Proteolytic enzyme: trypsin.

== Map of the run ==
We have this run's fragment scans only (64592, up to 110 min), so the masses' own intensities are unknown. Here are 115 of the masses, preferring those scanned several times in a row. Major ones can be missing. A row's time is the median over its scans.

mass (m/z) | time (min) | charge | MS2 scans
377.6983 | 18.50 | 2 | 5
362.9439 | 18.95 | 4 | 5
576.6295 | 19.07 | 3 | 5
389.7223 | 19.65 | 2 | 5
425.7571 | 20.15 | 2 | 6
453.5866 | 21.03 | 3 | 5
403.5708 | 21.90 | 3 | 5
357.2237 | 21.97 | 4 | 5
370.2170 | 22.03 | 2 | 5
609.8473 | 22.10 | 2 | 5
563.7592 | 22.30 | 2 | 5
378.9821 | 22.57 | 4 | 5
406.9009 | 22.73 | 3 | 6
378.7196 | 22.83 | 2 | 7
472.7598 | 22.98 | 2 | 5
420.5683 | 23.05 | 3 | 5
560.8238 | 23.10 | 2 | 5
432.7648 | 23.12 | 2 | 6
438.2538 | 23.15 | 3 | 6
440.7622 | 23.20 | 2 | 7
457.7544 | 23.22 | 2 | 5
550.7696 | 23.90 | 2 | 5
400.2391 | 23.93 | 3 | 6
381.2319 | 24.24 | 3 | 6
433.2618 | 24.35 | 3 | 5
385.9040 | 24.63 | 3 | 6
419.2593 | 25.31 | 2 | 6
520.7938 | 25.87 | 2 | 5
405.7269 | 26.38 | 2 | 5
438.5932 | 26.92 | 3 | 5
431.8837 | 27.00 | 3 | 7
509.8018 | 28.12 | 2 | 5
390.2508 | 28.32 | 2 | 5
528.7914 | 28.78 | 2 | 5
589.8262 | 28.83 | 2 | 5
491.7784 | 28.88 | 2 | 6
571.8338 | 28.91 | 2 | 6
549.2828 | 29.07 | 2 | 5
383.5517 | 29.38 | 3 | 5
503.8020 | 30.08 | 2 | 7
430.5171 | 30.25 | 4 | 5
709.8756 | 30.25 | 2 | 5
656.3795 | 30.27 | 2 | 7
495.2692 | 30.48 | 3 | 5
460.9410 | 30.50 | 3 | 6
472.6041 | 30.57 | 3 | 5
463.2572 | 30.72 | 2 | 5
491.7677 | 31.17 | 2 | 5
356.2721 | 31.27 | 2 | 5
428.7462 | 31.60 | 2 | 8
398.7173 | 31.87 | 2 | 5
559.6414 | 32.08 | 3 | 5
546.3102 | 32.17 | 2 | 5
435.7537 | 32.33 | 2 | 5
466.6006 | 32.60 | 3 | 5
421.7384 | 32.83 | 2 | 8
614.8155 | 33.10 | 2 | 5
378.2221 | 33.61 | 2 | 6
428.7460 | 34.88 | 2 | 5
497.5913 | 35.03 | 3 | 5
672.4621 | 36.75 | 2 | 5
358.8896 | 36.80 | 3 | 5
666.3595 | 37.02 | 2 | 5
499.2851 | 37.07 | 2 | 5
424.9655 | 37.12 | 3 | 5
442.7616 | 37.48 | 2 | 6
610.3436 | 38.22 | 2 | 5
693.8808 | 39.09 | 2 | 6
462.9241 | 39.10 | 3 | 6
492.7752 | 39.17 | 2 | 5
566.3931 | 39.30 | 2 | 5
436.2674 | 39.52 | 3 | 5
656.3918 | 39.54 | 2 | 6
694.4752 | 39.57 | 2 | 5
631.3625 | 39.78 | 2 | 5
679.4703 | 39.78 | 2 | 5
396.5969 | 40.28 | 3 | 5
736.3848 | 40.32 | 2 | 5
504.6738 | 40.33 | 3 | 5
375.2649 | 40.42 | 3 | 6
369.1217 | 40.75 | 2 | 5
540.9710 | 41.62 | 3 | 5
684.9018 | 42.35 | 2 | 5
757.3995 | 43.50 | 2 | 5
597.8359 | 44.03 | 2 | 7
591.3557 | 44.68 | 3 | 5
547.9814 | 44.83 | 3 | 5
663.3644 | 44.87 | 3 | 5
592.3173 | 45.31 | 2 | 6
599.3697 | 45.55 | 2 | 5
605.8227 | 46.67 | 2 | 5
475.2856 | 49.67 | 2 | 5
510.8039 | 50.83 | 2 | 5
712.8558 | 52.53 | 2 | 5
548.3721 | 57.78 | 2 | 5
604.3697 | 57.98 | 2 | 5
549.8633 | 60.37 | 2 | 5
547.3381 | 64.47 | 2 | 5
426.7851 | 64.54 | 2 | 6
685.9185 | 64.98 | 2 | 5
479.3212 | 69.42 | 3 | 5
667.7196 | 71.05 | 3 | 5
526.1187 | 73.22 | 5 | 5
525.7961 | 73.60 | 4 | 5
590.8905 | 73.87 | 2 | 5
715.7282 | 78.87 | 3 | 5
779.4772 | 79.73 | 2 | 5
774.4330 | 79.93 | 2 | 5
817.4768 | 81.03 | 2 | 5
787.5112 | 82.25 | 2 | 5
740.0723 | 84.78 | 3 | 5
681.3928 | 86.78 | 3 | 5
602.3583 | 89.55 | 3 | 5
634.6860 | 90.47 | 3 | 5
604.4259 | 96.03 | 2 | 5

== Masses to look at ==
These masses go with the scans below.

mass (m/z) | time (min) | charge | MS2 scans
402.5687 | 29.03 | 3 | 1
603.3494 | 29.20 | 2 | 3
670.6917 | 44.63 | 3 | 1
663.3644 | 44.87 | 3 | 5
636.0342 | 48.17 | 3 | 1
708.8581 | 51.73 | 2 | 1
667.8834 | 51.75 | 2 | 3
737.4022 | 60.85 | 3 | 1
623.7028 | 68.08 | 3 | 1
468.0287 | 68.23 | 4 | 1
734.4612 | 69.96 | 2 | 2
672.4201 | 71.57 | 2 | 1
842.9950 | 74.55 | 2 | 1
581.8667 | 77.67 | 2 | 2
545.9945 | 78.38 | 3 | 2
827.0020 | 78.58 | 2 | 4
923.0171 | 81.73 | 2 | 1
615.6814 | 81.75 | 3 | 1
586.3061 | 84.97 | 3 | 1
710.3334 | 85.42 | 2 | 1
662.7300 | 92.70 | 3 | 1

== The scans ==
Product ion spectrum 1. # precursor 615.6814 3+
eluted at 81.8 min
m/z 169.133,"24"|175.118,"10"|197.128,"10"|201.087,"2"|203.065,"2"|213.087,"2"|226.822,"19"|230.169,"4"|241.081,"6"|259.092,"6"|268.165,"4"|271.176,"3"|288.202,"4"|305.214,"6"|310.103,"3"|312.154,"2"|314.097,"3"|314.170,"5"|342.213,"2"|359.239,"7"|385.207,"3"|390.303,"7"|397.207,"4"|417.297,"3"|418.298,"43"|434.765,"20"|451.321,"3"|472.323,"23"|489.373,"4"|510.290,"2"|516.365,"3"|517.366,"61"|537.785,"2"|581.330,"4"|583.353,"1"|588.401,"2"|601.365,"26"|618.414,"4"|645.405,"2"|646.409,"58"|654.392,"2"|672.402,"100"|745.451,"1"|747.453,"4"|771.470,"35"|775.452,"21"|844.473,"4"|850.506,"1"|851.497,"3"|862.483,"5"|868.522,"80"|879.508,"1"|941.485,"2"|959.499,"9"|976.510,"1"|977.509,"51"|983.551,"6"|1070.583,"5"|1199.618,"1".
Putative IDs:
1) [TMTpro]-LVEESDPVAELALR: 99%
Ions assigned: y1 +R (175.118) | y2 +L (288.202) | y3 +A (359.239) | y4 +L (472.323) | y5 +E (601.365) | y6 +A (672.402) | y7 +V (771.470) | y8 +P (868.522) | y8(2+) (434.765) | y9 +D (983.551) | y10 +S (1070.583) | y11 +E (1199.618) | b1 +[TMTpro]-L (418.298) | b2 +V (517.366) | b3 +E (646.409) | b4 +E (775.452) | b5 +S (862.483) | b6 +D (977.509) | y2-NH3 (271.176) | y3-NH3 (342.213) | y5-H2O (583.353) | y6-H2O (654.392) | y8-H2O (850.506) | y8-NH3 (851.497) | b5-H2O (844.473) | b6-H2O (959.499) | a1 (390.303) | a2 (489.373) | a3 (618.414) | a4 (747.453) | PV-CO internal (169.133) | PV internal (197.128) | AE internal (201.087) | SD internal (203.065) | DP internal (213.087) | EE-H2O internal (241.081) | EE internal (259.092) | PVA internal (268.165) | DPV internal (312.154) | AEL internal (314.170) | AELA internal (385.207) | PVAE internal (397.207) | PVAEL internal (510.290) | PVAELA internal (581.330) | intact tag (305.214)

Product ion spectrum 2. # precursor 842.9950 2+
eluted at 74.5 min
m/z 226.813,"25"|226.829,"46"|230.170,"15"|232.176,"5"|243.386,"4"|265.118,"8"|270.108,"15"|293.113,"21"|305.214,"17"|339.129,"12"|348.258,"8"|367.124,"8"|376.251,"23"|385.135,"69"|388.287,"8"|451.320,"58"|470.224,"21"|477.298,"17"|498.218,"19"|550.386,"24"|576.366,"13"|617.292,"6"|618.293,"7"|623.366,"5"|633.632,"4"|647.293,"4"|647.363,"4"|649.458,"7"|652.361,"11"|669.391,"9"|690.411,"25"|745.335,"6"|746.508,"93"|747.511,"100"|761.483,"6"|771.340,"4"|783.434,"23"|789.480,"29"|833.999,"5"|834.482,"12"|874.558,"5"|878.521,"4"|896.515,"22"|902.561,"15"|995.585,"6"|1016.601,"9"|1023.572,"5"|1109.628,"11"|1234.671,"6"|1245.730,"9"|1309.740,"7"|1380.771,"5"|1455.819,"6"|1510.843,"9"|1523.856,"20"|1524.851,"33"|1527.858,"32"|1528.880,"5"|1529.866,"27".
Putative IDs:
1) [TMTpro]-ATVNVLNW[Dioxidation]K[TMTpro]: 90%
Ions assigned: y1 +K[TMTpro] (451.320) | y2 +W[Dioxidation] (669.391) | y3 +N (783.434) | y4 +L (896.515) | y5 +V (995.585) | y6 +N (1109.628) | y8 +TV (1309.740) | b1 +[TMTpro]-A (376.251) | b2 +T (477.298) | b3 +V (576.366) | b4 +N (690.411) | b5 +V (789.480) | b6 +L (902.561) | b7 +N (1016.601) | b8 +W[Dioxidation] (1234.671) | y2-NH3 (652.361) | a1 (348.258) | a5 (761.483) | precursor-H2O(2+) (833.999) | precursor-NH3(2+) (834.482) | intact tag (305.214)

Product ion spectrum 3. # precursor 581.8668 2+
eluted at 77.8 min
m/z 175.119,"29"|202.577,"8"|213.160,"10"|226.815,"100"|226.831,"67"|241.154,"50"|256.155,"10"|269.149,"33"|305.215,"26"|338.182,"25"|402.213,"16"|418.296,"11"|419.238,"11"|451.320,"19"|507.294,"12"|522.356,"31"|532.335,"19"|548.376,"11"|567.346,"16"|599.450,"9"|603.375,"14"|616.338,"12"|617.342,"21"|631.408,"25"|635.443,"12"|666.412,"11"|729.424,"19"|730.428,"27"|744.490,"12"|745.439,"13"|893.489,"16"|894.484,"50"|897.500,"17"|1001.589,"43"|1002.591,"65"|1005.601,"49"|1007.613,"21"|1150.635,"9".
Putative IDs:
1) [TMTpro]-LNVIPFR: 45%
Ions assigned: y1 +R (175.119) | y3 +PF (419.238) | y6 +NVI (745.439) | b1 +[TMTpro]-L (418.296) | b2 +N (532.335) | b3 +V (631.408) | b4 +I (744.490) | y3-NH3 (402.213) | intact tag (305.215)

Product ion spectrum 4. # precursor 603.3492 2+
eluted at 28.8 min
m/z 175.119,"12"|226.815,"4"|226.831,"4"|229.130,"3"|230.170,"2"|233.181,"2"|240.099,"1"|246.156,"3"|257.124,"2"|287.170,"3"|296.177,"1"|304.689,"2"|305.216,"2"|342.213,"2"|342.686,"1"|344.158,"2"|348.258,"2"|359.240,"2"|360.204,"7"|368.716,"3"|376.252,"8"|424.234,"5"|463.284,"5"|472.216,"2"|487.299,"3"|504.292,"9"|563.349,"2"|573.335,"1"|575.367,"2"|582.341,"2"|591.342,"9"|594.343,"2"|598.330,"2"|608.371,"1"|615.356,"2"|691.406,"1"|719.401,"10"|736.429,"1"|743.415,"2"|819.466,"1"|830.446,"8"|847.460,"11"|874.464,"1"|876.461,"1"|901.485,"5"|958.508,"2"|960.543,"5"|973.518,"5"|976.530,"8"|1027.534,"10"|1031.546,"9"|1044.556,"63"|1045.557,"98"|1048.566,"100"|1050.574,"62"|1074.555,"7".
Putative IDs:
1) [TMTpro]-ASQQQLAR: 99%
Ions assigned: y1 +R (175.119) | y2 +A (246.156) | y3 +L (359.240) | y4 +Q (487.299) | y5 +Q (615.356) | y6 +Q (743.415) | y7 +S (830.446) | b1 +[TMTpro]-A (376.252) | b2 +S (463.284) | b3 +Q (591.342) | b4 +Q (719.401) | b5 +Q (847.460) | b6 +L (960.543) | y2-NH3 (229.130) | y3-NH3 (342.213) | y5-NH3 (598.330) | b3-H2O (573.335) | a1 (348.258) | a3 (563.349) | a4 (691.406) | a5 (819.466) | precursor-H2O(2+) (594.343) | intact tag (305.216)

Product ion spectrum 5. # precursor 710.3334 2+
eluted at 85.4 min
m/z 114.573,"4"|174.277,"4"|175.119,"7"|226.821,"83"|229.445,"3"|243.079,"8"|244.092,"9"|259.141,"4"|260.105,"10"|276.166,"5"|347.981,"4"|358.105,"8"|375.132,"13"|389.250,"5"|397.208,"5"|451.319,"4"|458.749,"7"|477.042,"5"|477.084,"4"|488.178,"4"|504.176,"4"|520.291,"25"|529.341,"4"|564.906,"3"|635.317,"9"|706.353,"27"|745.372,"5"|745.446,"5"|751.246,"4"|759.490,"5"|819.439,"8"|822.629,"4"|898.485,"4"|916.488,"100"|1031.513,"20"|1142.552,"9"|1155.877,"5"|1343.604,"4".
Putative IDs:
1) [Acetyl]-SMQDPIADMLTR: 99%
Ions assigned: y1 +R (175.119) | y2 +T (276.166) | y3 +L (389.250) | y4 +M (520.291) | y5 +D (635.317) | y6 +A (706.353) | y7 +I (819.439) | y8 +P (916.488) | y8(2+) (458.749) | y9 +D (1031.513) | b4 (504.176) | y2-NH3 (259.141) | y8-H2O (898.485) | y10-NH3 (1142.552) | b2-H2O (243.079) | QD internal (244.092) | MQ internal (260.105) | MQD internal (375.132) | DPIA internal (397.208)

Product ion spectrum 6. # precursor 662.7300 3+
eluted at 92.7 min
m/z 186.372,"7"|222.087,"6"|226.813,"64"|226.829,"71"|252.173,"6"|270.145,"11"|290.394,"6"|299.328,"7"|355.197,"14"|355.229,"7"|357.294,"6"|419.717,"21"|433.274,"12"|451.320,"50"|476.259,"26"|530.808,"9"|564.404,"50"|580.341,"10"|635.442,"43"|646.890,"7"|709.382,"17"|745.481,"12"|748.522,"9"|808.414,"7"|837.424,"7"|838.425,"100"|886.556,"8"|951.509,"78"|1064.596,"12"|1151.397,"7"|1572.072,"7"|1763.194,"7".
Putative IDs:
1) [TMTpro]-QFEELISSLALK[TMTpro]: 99%
Ions assigned: y1 +K[TMTpro] (451.320) | y2 +L (564.404) | y3 +A (635.442) | y4 +L (748.522) | b1 +[TMTpro]-Q (433.274) | b2 +F (580.341) | b3 +E (709.382) | b4 +E (838.425) | b5 +L (951.509) | b6 +I (1064.596)

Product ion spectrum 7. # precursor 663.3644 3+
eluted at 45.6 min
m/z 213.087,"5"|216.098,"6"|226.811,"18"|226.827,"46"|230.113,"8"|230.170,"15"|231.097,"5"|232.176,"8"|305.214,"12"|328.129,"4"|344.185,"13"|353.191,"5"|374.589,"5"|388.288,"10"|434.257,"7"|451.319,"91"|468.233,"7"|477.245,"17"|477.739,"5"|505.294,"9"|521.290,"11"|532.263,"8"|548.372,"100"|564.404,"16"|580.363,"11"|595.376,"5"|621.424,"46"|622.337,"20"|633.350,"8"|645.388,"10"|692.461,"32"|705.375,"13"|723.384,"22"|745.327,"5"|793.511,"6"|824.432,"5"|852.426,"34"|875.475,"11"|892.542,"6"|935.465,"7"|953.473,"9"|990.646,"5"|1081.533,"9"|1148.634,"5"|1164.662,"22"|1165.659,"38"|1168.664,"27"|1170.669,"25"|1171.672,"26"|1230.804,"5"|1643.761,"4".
Putative IDs:
1) [TMTpro]-SETTETQNTAGLK[TMTpro]: 99%
Ions assigned: y1 +K[TMTpro] (451.319) | y2 +L (564.404) | y3 +G (621.424) | y4 +A (692.461) | y5 +T (793.511) | y9(2+) (633.350) | b2 +[TMTpro]-SE (521.290) | b3 +T (622.337) | b4 +T (723.384) | b5 +E (852.426) | b6 +T (953.473) | b7 +Q (1081.533) | b4-H2O (705.375) | b6-H2O (935.465) | a5 (824.432) | TAG internal (230.113) | intact tag (305.214)

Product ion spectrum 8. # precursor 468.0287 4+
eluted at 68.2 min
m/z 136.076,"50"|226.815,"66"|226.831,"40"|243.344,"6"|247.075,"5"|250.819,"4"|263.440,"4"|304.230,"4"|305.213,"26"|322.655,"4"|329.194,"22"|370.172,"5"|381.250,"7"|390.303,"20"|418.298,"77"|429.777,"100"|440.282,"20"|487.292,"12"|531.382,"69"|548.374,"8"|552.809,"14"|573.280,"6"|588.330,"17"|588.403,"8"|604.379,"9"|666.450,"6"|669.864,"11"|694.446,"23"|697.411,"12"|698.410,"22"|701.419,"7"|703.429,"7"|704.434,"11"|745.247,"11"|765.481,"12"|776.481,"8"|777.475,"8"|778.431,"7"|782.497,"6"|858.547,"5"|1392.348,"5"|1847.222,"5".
Putative IDs:
1) [TMTpro]-IIYAMDPK[TMTpro]PGR: 99%
Ions assigned: y3 +PGR (329.194) | y4(2+) +K[TMTpro] (381.250) | y5 +P (858.547) | y5(2+) (429.777) | y6(2+) +D (487.292) | y7(2+) +M (552.809) | y8(2+) +A (588.330) | y9(2+) +Y (669.864) | b1 +[TMTpro]-I (418.298) | b2 +I (531.382) | b3 +Y (694.446) | b4 +A (765.481) | a1 (390.303) | a3 (666.450) | MD internal (247.075) | immonium Y (136.076) | intact tag (305.213)

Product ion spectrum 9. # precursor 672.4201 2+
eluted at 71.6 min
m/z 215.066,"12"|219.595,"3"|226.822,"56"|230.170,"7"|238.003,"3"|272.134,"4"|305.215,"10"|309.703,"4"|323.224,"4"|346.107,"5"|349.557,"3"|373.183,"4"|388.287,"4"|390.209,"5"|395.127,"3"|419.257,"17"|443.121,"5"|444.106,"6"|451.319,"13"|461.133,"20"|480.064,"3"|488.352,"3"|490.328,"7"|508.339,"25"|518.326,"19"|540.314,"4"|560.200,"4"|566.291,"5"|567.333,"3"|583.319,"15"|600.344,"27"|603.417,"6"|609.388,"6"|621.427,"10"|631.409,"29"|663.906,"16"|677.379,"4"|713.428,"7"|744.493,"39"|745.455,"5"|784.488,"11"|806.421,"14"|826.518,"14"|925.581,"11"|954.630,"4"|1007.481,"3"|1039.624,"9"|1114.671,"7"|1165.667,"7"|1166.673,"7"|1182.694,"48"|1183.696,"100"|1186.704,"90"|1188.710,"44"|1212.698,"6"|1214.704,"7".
Putative IDs:
1) [TMTpro]-NVLLPLTNR: 99%
Ions assigned: y3 +TNR (390.209) | y5 +PL (600.344) | y6 +L (713.428) | y7 +L (826.518) | y8 +V (925.581) | b1 +[TMTpro]-N (419.257) | b2 +V (518.326) | b3 +L (631.409) | b4 +L (744.493) | b6 +PL (954.630) | y2-NH3 (272.134) | y3-NH3 (373.183) | y5-NH3 (583.319) | a2 (490.328) | a3 (603.417) | precursor-NH3(2+) (663.906) | intact tag (305.215)

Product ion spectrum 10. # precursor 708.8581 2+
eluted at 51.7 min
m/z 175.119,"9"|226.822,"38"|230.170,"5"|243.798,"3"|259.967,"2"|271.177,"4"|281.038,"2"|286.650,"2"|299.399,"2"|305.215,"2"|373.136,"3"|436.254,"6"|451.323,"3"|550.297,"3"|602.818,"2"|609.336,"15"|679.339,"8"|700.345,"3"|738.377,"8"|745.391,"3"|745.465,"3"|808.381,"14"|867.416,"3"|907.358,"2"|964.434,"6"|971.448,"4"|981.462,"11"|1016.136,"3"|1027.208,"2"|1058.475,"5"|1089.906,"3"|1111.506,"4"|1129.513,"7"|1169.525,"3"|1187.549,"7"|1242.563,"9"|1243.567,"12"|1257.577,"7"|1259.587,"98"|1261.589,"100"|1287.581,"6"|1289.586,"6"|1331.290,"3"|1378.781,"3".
Putative IDs:
1) [TMTpro]-MNEQ[Deamidated]YSALR: 99%
Ions assigned: y1 +R (175.119) | y5 (609.336) | y6 +Q[Deamidated] (738.377) | y7 +E (867.416) | y8 +N (981.462) | b1 +[TMTpro]-M (436.254) | b2 +N (550.297) | b3 +E (679.339) | b4 +Q[Deamidated] (808.381) | b5 +Y (971.448) | b6 +S (1058.475) | b7 +A (1129.513) | y2-NH3 (271.177) | y8-NH3 (964.434) | b7-H2O (1111.506) | precursor-NH3(2+) (700.345) | NEQ[Deamidated] internal (373.136) | intact tag (305.215)

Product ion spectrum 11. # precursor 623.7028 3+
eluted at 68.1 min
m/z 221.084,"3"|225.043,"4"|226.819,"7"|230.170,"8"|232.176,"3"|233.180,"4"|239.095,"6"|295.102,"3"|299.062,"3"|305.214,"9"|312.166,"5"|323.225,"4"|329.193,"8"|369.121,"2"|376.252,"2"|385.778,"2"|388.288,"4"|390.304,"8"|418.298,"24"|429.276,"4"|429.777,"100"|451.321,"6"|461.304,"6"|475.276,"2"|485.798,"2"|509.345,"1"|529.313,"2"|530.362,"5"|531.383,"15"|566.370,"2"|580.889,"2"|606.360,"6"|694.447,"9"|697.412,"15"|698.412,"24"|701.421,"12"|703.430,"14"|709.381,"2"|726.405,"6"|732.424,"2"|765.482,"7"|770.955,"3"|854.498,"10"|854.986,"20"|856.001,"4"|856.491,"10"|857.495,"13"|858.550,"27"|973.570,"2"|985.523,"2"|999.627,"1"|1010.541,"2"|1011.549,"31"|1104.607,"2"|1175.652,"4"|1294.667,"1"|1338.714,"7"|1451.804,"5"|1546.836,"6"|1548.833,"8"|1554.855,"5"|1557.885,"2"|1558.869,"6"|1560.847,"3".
The same neutral mass as scan 8, at another charge and at about the same time. The peaks in common include scan 8's b1, b2, b3, b4, y3, y5 and y5(2+).
Putative IDs:
1) [TMTpro]-IIYAMDPK[TMTpro]PGR: 99%
Ions assigned: y3 +PGR (329.193) | y5 +PK[TMTpro] (858.550) | y5(2+) (429.777) | y6 +D (973.570) | y7 +M (1104.607) | y8 +A (1175.652) | y9 +Y (1338.714) | y10 +I (1451.804) | y10(2+) (726.405) | b1 +[TMTpro]-I (418.298) | b2 +I (531.383) | b3 +Y (694.447) | b4 +A (765.482) | b6 +MD (1011.549) | b8(2+) +PK[TMTpro] (770.955) | y3-NH3 (312.166) | a1 (390.304) | PK[TMTpro] internal (530.362) | intact tag (305.214)

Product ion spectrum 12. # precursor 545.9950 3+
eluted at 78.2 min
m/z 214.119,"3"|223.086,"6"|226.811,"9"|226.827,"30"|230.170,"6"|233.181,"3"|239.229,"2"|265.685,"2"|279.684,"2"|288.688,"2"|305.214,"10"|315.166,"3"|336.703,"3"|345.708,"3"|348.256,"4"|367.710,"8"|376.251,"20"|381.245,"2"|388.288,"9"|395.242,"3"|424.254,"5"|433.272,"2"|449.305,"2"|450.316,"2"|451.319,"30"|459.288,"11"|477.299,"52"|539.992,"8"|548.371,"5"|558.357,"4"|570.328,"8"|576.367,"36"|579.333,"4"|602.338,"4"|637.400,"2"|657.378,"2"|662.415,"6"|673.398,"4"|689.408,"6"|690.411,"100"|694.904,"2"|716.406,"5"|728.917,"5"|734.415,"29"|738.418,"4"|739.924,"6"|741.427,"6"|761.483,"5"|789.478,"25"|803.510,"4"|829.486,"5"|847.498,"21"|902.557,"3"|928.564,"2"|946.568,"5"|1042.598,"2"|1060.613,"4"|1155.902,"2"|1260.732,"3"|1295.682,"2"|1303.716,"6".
Compared with scan 2, the neutral mass is about 49.01 Da lighter. Shared peaks include that scan's b1, b2, b3, b4, b5, b6 and y1. Moved by the same mass: scan 2's y3 to 734.415, y4 to 847.498, y5 to 946.568, y6 to 1060.613, y8 to 1260.732.
Putative IDs:
1) [TMTpro]-ATVNVLN[Ammonia-loss]WK[TMTpro]: 90%
Ions assigned: y1 +K[TMTpro] (451.319) | y2 +W (637.400) | y3 +N[Ammonia-loss] (734.415) | y3(2+) (367.710) | y4 +L (847.498) | y4(2+) (424.254) | y5 +V (946.568) | y6 +N (1060.613) | y8 +TV (1260.732) | b1 +[TMTpro]-A (376.251) | b2 +T (477.299) | b3 +V (576.367) | b4 +N (690.411) | b5 +V (789.478) | b6 +L (902.557) | y3-H2O (716.406) | y4-H2O (829.486) | b2-H2O (459.288) | b3-H2O (558.357) | a1 (348.256) | a2 (449.305) | a3 (548.371) | a4 (662.415) | a5 (761.483) | precursor-H2O(3+) (539.992) | VN internal (214.119) | TVN internal (315.166) | intact tag (305.214)

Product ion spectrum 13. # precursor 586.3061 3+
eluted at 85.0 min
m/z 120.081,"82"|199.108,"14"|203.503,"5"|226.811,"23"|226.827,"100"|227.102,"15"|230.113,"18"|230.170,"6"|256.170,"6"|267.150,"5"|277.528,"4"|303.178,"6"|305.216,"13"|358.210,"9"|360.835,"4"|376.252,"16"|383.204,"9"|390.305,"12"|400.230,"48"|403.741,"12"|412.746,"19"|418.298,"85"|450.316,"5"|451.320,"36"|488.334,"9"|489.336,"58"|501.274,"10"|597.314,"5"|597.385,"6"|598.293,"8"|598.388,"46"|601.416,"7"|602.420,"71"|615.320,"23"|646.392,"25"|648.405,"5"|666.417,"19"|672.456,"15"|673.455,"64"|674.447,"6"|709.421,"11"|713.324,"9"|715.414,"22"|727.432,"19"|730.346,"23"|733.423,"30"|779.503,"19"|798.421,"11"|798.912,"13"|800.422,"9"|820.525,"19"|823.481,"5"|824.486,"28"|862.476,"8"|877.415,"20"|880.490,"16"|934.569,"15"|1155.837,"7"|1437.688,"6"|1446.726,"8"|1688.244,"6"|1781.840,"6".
Putative IDs:
1) [TMTpro]-LPMSFFDNTPAGR: 99%
Ions assigned: y3 +AGR (303.178) | y4 +P (400.230) | y5 +T (501.274) | y6 +N (615.320) | y7 +D (730.346) | y8 +F (877.415) | b1 +[TMTpro]-L (418.298) | b3 +PM (646.392) | b4 +S (733.423) | b5 +F (880.490) | y4-NH3 (383.204) | y6-H2O (597.314) | y6-NH3 (598.293) | y7-NH3 (713.324) | b4-H2O (715.414) | b5-H2O (862.476) | a1 (390.305) | immonium F (120.081) | intact tag (305.216)
Probably co-isolated: [TMTpro]-ALIAFNPEFK[TMTpro]/3 at m/z 586.69, with y1 (451.320) | b2 (489.336) | y2 (598.388) | b3 (602.420) | b4 (673.455) | y3 (727.432) | b5 (820.525) | y4 (824.486) | b6 (934.569)

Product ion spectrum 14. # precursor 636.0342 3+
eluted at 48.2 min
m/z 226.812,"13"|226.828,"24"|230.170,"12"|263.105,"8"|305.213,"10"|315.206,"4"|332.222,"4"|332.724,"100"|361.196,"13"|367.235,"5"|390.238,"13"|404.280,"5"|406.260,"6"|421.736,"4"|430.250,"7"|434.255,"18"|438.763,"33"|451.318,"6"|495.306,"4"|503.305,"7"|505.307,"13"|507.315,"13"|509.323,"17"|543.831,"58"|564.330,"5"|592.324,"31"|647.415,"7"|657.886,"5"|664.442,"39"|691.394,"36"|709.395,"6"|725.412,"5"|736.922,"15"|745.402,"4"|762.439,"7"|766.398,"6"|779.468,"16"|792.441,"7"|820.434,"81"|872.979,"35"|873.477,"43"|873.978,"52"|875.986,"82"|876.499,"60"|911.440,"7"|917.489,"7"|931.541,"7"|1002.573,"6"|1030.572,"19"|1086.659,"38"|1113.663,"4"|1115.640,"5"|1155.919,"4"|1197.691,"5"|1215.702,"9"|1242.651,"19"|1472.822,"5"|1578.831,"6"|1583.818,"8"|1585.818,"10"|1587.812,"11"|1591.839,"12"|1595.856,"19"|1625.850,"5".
Putative IDs:
1) [TMTpro]-EGTVEPLPN[Deamidated]GK[TMTpro]R: 99%
Ions assigned: y3 +GK[TMTpro]R (664.442) | y3(2+) (332.724) | y4 +N[Deamidated] (779.468) | y4(2+) (390.238) | y5(2+) +P (438.763) | y6(2+) +L (495.306) | y7 +P (1086.659) | y7(2+) (543.831) | y8 +E (1215.702) | y9(2+) +V (657.886) | y11(2+) +GT (736.922) | b1 +[TMTpro]-E (434.255) | b3 +GT (592.324) | b4 +V (691.394) | b5 +E (820.434) | b6 +P (917.489) | b7 +L (1030.572) | b9 +PN[Deamidated] (1242.651) | y3-NH3 (647.415) | y4-NH3 (762.439) | y5-NH3(2+) (430.250) | y8-H2O (1197.691) | a1 (406.260) | a3 (564.330) | a5 (792.441) | a7 (1002.573) | intact tag (305.213)

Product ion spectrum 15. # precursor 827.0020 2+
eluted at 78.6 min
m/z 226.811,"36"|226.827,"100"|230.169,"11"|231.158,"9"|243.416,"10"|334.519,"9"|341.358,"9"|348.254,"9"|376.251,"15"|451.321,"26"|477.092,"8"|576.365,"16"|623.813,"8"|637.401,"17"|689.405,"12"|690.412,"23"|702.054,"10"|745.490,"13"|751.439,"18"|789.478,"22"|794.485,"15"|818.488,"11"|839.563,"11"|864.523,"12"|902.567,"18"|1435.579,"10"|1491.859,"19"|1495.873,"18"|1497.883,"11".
Relative to scan 12, this peptide measures about 17.03 Da heavier. Shared peaks include scan 12's b1, b3, b4, b5, b6, y1 and y2. Moved by the same mass: that scan's y3 to 751.439, y4 to 864.523.
Putative IDs:
1) [TMTpro]-ATVNVLNWK[TMTpro]: 99%
Ions assigned: y1 +K[TMTpro] (451.321) | y2 +W (637.401) | y3 +N (751.439) | y4 +L (864.523) | b1 +[TMTpro]-A (376.251) | b3 +TV (576.365) | b4 +N (690.412) | b5 +V (789.478) | b6 +L (902.567) | a1 (348.254) | precursor-NH3(2+) (818.488)

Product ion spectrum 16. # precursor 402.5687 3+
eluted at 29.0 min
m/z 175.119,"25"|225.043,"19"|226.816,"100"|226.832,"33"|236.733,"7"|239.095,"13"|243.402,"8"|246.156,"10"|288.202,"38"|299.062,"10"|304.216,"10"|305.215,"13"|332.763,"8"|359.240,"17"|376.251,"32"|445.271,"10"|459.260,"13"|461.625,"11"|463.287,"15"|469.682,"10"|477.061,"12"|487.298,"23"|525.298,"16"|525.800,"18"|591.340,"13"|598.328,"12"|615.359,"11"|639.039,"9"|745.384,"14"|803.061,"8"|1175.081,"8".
Same neutral mass as scan 4, in a different charge state and at about the same time. The peaks in common include that scan's b1, b2, b3, y1, y2, y3, y4 and y5.
Putative IDs:
1) [TMTpro]-ASQQQLAR: 99%
Ions assigned: y1 +R (175.119) | y2 +A (246.156) | y3 +L (359.240) | y4 +Q (487.298) | y5 +Q (615.359) | b1 +[TMTpro]-A (376.251) | b2 +S (463.287) | b3 +Q (591.340) | y5-NH3 (598.328) | b2-H2O (445.271) | intact tag (305.215)

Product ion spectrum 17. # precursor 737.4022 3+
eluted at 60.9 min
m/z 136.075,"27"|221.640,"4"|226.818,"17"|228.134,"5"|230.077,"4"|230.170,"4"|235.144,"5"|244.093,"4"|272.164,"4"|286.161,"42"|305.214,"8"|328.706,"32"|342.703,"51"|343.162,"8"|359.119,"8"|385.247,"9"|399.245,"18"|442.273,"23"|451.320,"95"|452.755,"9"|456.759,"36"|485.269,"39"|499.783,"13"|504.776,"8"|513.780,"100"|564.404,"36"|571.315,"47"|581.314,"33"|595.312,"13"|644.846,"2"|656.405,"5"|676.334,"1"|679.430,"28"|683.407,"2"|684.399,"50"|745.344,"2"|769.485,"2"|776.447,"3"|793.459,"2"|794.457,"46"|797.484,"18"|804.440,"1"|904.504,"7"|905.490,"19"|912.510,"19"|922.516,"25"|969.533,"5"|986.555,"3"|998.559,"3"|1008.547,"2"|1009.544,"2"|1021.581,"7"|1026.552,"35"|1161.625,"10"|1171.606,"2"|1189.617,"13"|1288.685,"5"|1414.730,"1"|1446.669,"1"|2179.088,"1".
Putative IDs:
1) [TMTpro]-HEIIDGGYVQDDIK[TMTpro]: 99%
Ions assigned: y1 +K[TMTpro] (451.320) | y2 +I (564.404) | y3 +D (679.430) | y4 +D (794.457) | y5 +Q (922.516) | y6 +V (1021.581) | b1 +[TMTpro]-H (442.273) | b1(2+) (221.640) | b2 +E (571.315) | b2(2+) (286.161) | b3 +I (684.399) | b3(2+) (342.703) | b4 +I (797.484) | b4(2+) (399.245) | b5 +D (912.510) | b5(2+) (456.759) | b6 +G (969.533) | b6(2+) (485.269) | b7 +G (1026.552) | b7(2+) (513.780) | b8 +Y (1189.617) | b8(2+) (595.312) | b9 +V (1288.685) | b9(2+) (644.846) | y4-H2O (776.447) | y5-H2O (904.504) | y5-NH3 (905.490) | y5-H2O(2+) (452.755) | b7-H2O (1008.547) | b7-H2O(2+) (504.776) | b8-H2O (1171.606) | a3 (656.405) | a4 (769.485) | a7 (998.559) | a8 (1161.625) | VQ internal (228.134) | DGG internal (230.077) | QD internal (244.093) | VQD internal (343.162) | QDD internal (359.119) | immonium Y (136.075) | intact tag (305.214) | b7-H2O isotope (1009.544)

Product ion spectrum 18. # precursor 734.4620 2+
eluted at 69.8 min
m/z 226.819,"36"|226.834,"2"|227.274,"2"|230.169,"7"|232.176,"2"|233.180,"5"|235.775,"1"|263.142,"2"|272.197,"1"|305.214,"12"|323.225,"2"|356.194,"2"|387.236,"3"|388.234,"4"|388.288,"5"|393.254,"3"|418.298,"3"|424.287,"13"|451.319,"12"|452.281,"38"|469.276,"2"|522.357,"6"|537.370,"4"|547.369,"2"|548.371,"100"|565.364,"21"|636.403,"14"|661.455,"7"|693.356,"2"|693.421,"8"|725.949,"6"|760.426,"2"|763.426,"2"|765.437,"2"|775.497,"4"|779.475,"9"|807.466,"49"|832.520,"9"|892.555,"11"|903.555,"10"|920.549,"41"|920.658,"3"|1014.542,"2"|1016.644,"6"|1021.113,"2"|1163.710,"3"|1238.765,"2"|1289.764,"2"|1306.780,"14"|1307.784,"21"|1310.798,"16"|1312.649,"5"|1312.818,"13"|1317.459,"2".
Putative IDs:
1) [TMTpro]-FIAGNIPK[TMTpro]: 99%
Ions assigned: y1 +K[TMTpro] (451.319) | y2 +P (548.371) | y3 +I (661.455) | y4 +N (775.497) | y5 +G (832.520) | y6 +A (903.555) | y7 +I (1016.644) | b1 +[TMTpro]-F (452.281) | b2 +I (565.364) | b3 +A (636.403) | b4 +G (693.421) | b5 +N (807.466) | b6 +I (920.549) | a1 (424.287) | a2 (537.370) | a5 (779.475) | a6 (892.555) | precursor-NH3(2+) (725.949) | IAGN internal (356.194) | intact tag (305.214)

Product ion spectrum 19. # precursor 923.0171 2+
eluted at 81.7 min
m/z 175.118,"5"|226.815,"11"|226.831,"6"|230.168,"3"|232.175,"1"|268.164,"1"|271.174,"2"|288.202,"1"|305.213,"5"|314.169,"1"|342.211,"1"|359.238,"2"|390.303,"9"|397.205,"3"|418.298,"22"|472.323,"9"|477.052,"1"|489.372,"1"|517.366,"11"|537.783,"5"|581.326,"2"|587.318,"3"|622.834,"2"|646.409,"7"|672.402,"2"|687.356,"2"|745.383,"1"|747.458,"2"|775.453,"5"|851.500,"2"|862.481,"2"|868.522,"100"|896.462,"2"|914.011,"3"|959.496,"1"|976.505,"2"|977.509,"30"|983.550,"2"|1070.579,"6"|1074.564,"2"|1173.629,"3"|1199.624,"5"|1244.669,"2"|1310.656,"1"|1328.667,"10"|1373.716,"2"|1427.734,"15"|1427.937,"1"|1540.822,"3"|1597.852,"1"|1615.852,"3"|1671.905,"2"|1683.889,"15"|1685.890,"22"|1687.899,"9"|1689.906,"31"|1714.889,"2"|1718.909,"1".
Same neutral mass as scan 1, in a different charge state and at about the same time. Recurring here: scan 1's y2, y3, y4, y6, y8, y9, y10 and y11.
Putative IDs:
1) [TMTpro]-LVEESDPVAELALR: 99%
Ions assigned: y1 +R (175.118) | y2 +L (288.202) | y3 +A (359.238) | y4 +L (472.323) | y6 +AE (672.402) | y8 +PV (868.522) | y9 +D (983.550) | y10 +S (1070.579) | y11 +E (1199.624) | y12 +E (1328.667) | y13 +V (1427.734) | b1 +[TMTpro]-L (418.298) | b2 +V (517.366) | b3 +E (646.409) | b4 +E (775.453) | b5 +S (862.481) | b6 +D (977.509) | b7 +P (1074.564) | b8 +V (1173.629) | b9 +A (1244.669) | b10 +E (1373.716) | y2-NH3 (271.174) | y3-NH3 (342.211) | y8-NH3 (851.500) | y12-H2O (1310.656) | b6-H2O (959.496) | a1 (390.303) | a2 (489.372) | a4 (747.458) | precursor-H2O(2+) (914.011) | PVA internal (268.164) | AEL internal (314.169) | PVAE internal (397.205) | PVAELA internal (581.326) | intact tag (305.213)

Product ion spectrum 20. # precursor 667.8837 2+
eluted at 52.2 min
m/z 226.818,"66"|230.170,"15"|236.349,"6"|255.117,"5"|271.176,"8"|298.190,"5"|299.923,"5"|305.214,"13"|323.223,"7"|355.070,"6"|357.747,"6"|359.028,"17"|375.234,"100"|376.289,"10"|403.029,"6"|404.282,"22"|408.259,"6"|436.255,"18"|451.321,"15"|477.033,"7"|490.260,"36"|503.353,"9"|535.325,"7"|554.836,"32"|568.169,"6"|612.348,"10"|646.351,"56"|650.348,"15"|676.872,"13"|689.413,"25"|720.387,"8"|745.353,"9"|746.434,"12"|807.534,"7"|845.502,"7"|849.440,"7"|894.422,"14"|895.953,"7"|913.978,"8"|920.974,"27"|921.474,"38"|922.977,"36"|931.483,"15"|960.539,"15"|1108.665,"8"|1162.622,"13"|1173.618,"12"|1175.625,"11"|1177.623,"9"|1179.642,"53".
Putative IDs:
1) [TMTpro]-VVADGVN[Deamidated]SLR: 99%
Ions assigned: y3 +SLR (375.234) | y4 +N[Deamidated] (490.260) | y6 +GV (646.351) | y9 +VAD (931.483) | b1 +[TMTpro]-V (404.282) | b2 +V (503.353) | b4 +AD (689.413) | b5 +G (746.434) | b6 +V (845.502) | b7 +N[Deamidated] (960.539) | y2-NH3 (271.176) | a1 (376.289) | intact tag (305.214)

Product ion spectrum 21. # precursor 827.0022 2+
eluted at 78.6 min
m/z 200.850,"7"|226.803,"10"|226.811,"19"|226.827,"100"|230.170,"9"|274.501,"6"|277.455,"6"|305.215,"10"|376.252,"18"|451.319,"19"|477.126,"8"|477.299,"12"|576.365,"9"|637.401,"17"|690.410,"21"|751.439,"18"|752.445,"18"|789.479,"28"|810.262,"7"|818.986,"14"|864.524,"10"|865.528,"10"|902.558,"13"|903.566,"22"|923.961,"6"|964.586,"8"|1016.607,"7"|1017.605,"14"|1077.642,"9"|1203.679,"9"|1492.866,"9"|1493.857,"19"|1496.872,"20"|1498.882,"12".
The same precursor as scan 15 and at about the same time. The peaks in common include scan 15's b3, b4, b5, b6, y1, y2, y3 and y4.
Putative IDs:
1) [TMTpro]-ATVNVLNWK[TMTpro]: 99%
Ions assigned: y1 +K[TMTpro] (451.319) | y2 +W (637.401) | y3 +N (751.439) | y4 +L (864.524) | y6 +NV (1077.642) | b1 +[TMTpro]-A (376.252) | b2 +T (477.299) | b3 +V (576.365) | b4 +N (690.410) | b5 +V (789.479) | b6 +L (902.558) | b7 +N (1016.607) | intact tag (305.215) | y4 isotope (865.528)

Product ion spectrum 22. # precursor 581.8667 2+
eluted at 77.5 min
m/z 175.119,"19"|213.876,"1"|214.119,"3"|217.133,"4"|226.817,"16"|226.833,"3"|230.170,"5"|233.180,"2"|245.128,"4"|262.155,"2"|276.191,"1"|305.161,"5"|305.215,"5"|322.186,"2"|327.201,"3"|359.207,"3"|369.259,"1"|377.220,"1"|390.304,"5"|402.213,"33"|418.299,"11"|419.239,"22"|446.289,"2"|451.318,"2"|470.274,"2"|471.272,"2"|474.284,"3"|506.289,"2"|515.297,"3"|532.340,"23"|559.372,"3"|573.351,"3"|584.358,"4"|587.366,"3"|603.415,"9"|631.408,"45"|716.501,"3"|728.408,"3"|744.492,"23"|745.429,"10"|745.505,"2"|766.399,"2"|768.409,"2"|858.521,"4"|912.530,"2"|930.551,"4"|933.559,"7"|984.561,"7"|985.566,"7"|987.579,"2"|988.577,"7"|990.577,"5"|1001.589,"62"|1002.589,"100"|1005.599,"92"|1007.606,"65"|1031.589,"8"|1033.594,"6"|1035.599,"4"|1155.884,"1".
Putative IDs:
1) [TMTpro]-LNVIPFR: 90%
Ions assigned: y1 +R (175.119) | y2 +F (322.186) | y3 +P (419.239) | y6 +NVI (745.429) | b1 +[TMTpro]-L (418.299) | b2 +N (532.340) | b3 +V (631.408) | b4 +I (744.492) | y2-NH3 (305.161) | y3-NH3 (402.213) | y4-NH3 (515.297) | y6-NH3 (728.408) | a1 (390.304) | a3 (603.415) | a4 (716.501) | precursor-NH3(2+) (573.351) | NVI internal (327.201) | intact tag (305.215)

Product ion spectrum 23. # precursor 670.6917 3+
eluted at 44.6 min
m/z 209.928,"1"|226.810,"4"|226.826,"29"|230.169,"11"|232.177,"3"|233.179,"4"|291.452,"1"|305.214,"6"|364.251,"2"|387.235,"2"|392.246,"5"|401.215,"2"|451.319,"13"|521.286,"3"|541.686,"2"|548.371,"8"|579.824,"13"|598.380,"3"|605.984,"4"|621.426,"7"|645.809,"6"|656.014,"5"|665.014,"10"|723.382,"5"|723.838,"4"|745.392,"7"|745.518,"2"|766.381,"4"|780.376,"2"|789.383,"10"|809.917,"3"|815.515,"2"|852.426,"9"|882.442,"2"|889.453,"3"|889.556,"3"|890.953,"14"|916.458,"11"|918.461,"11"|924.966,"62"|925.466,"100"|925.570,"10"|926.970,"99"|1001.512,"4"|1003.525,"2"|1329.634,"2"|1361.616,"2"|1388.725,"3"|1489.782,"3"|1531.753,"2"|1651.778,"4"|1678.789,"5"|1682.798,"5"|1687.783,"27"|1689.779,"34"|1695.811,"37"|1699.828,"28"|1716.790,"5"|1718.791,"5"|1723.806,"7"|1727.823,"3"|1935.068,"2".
Putative IDs: no peptide assigned

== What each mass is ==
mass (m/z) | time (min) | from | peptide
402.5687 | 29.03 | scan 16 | [TMTpro]-ASQQQLAR
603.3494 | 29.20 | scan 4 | [TMTpro]-ASQQQLAR
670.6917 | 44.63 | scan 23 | unknown
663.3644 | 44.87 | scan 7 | [TMTpro]-SETTETQNTAGLK[TMTpro]
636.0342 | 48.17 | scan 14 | [TMTpro]-EGTVEPLPN[Deamidated]GK[TMTpro]R
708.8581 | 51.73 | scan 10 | [TMTpro]-MNEQ[Deamidated]YSALR
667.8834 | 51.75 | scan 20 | [TMTpro]-VVADGVN[Deamidated]SLR
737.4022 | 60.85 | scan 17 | [TMTpro]-HEIIDGGYVQDDIK[TMTpro]
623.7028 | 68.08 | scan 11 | [TMTpro]-IIYAMDPK[TMTpro]PGR
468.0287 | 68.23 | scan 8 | [TMTpro]-IIYAMDPK[TMTpro]PGR
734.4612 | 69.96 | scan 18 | [TMTpro]-FIAGNIPK[TMTpro]
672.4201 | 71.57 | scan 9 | [TMTpro]-NVLLPLTNR
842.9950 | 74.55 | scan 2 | [TMTpro]-ATVNVLNW[Dioxidation]K[TMTpro]
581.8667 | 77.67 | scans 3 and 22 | [TMTpro]-LNVIPFR
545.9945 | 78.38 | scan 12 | [TMTpro]-ATVNVLN[Ammonia-loss]WK[TMTpro]
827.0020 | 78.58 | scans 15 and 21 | [TMTpro]-ATVNVLNWK[TMTpro]
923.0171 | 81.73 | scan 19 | [TMTpro]-LVEESDPVAELALR
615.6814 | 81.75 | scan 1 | [TMTpro]-LVEESDPVAELALR
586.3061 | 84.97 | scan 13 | [TMTpro]-LPMSFFDNTPAGR
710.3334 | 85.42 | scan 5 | [Acetyl]-SMQDPIADMLTR
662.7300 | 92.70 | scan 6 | [TMTpro]-QFEELISSLALK[TMTpro]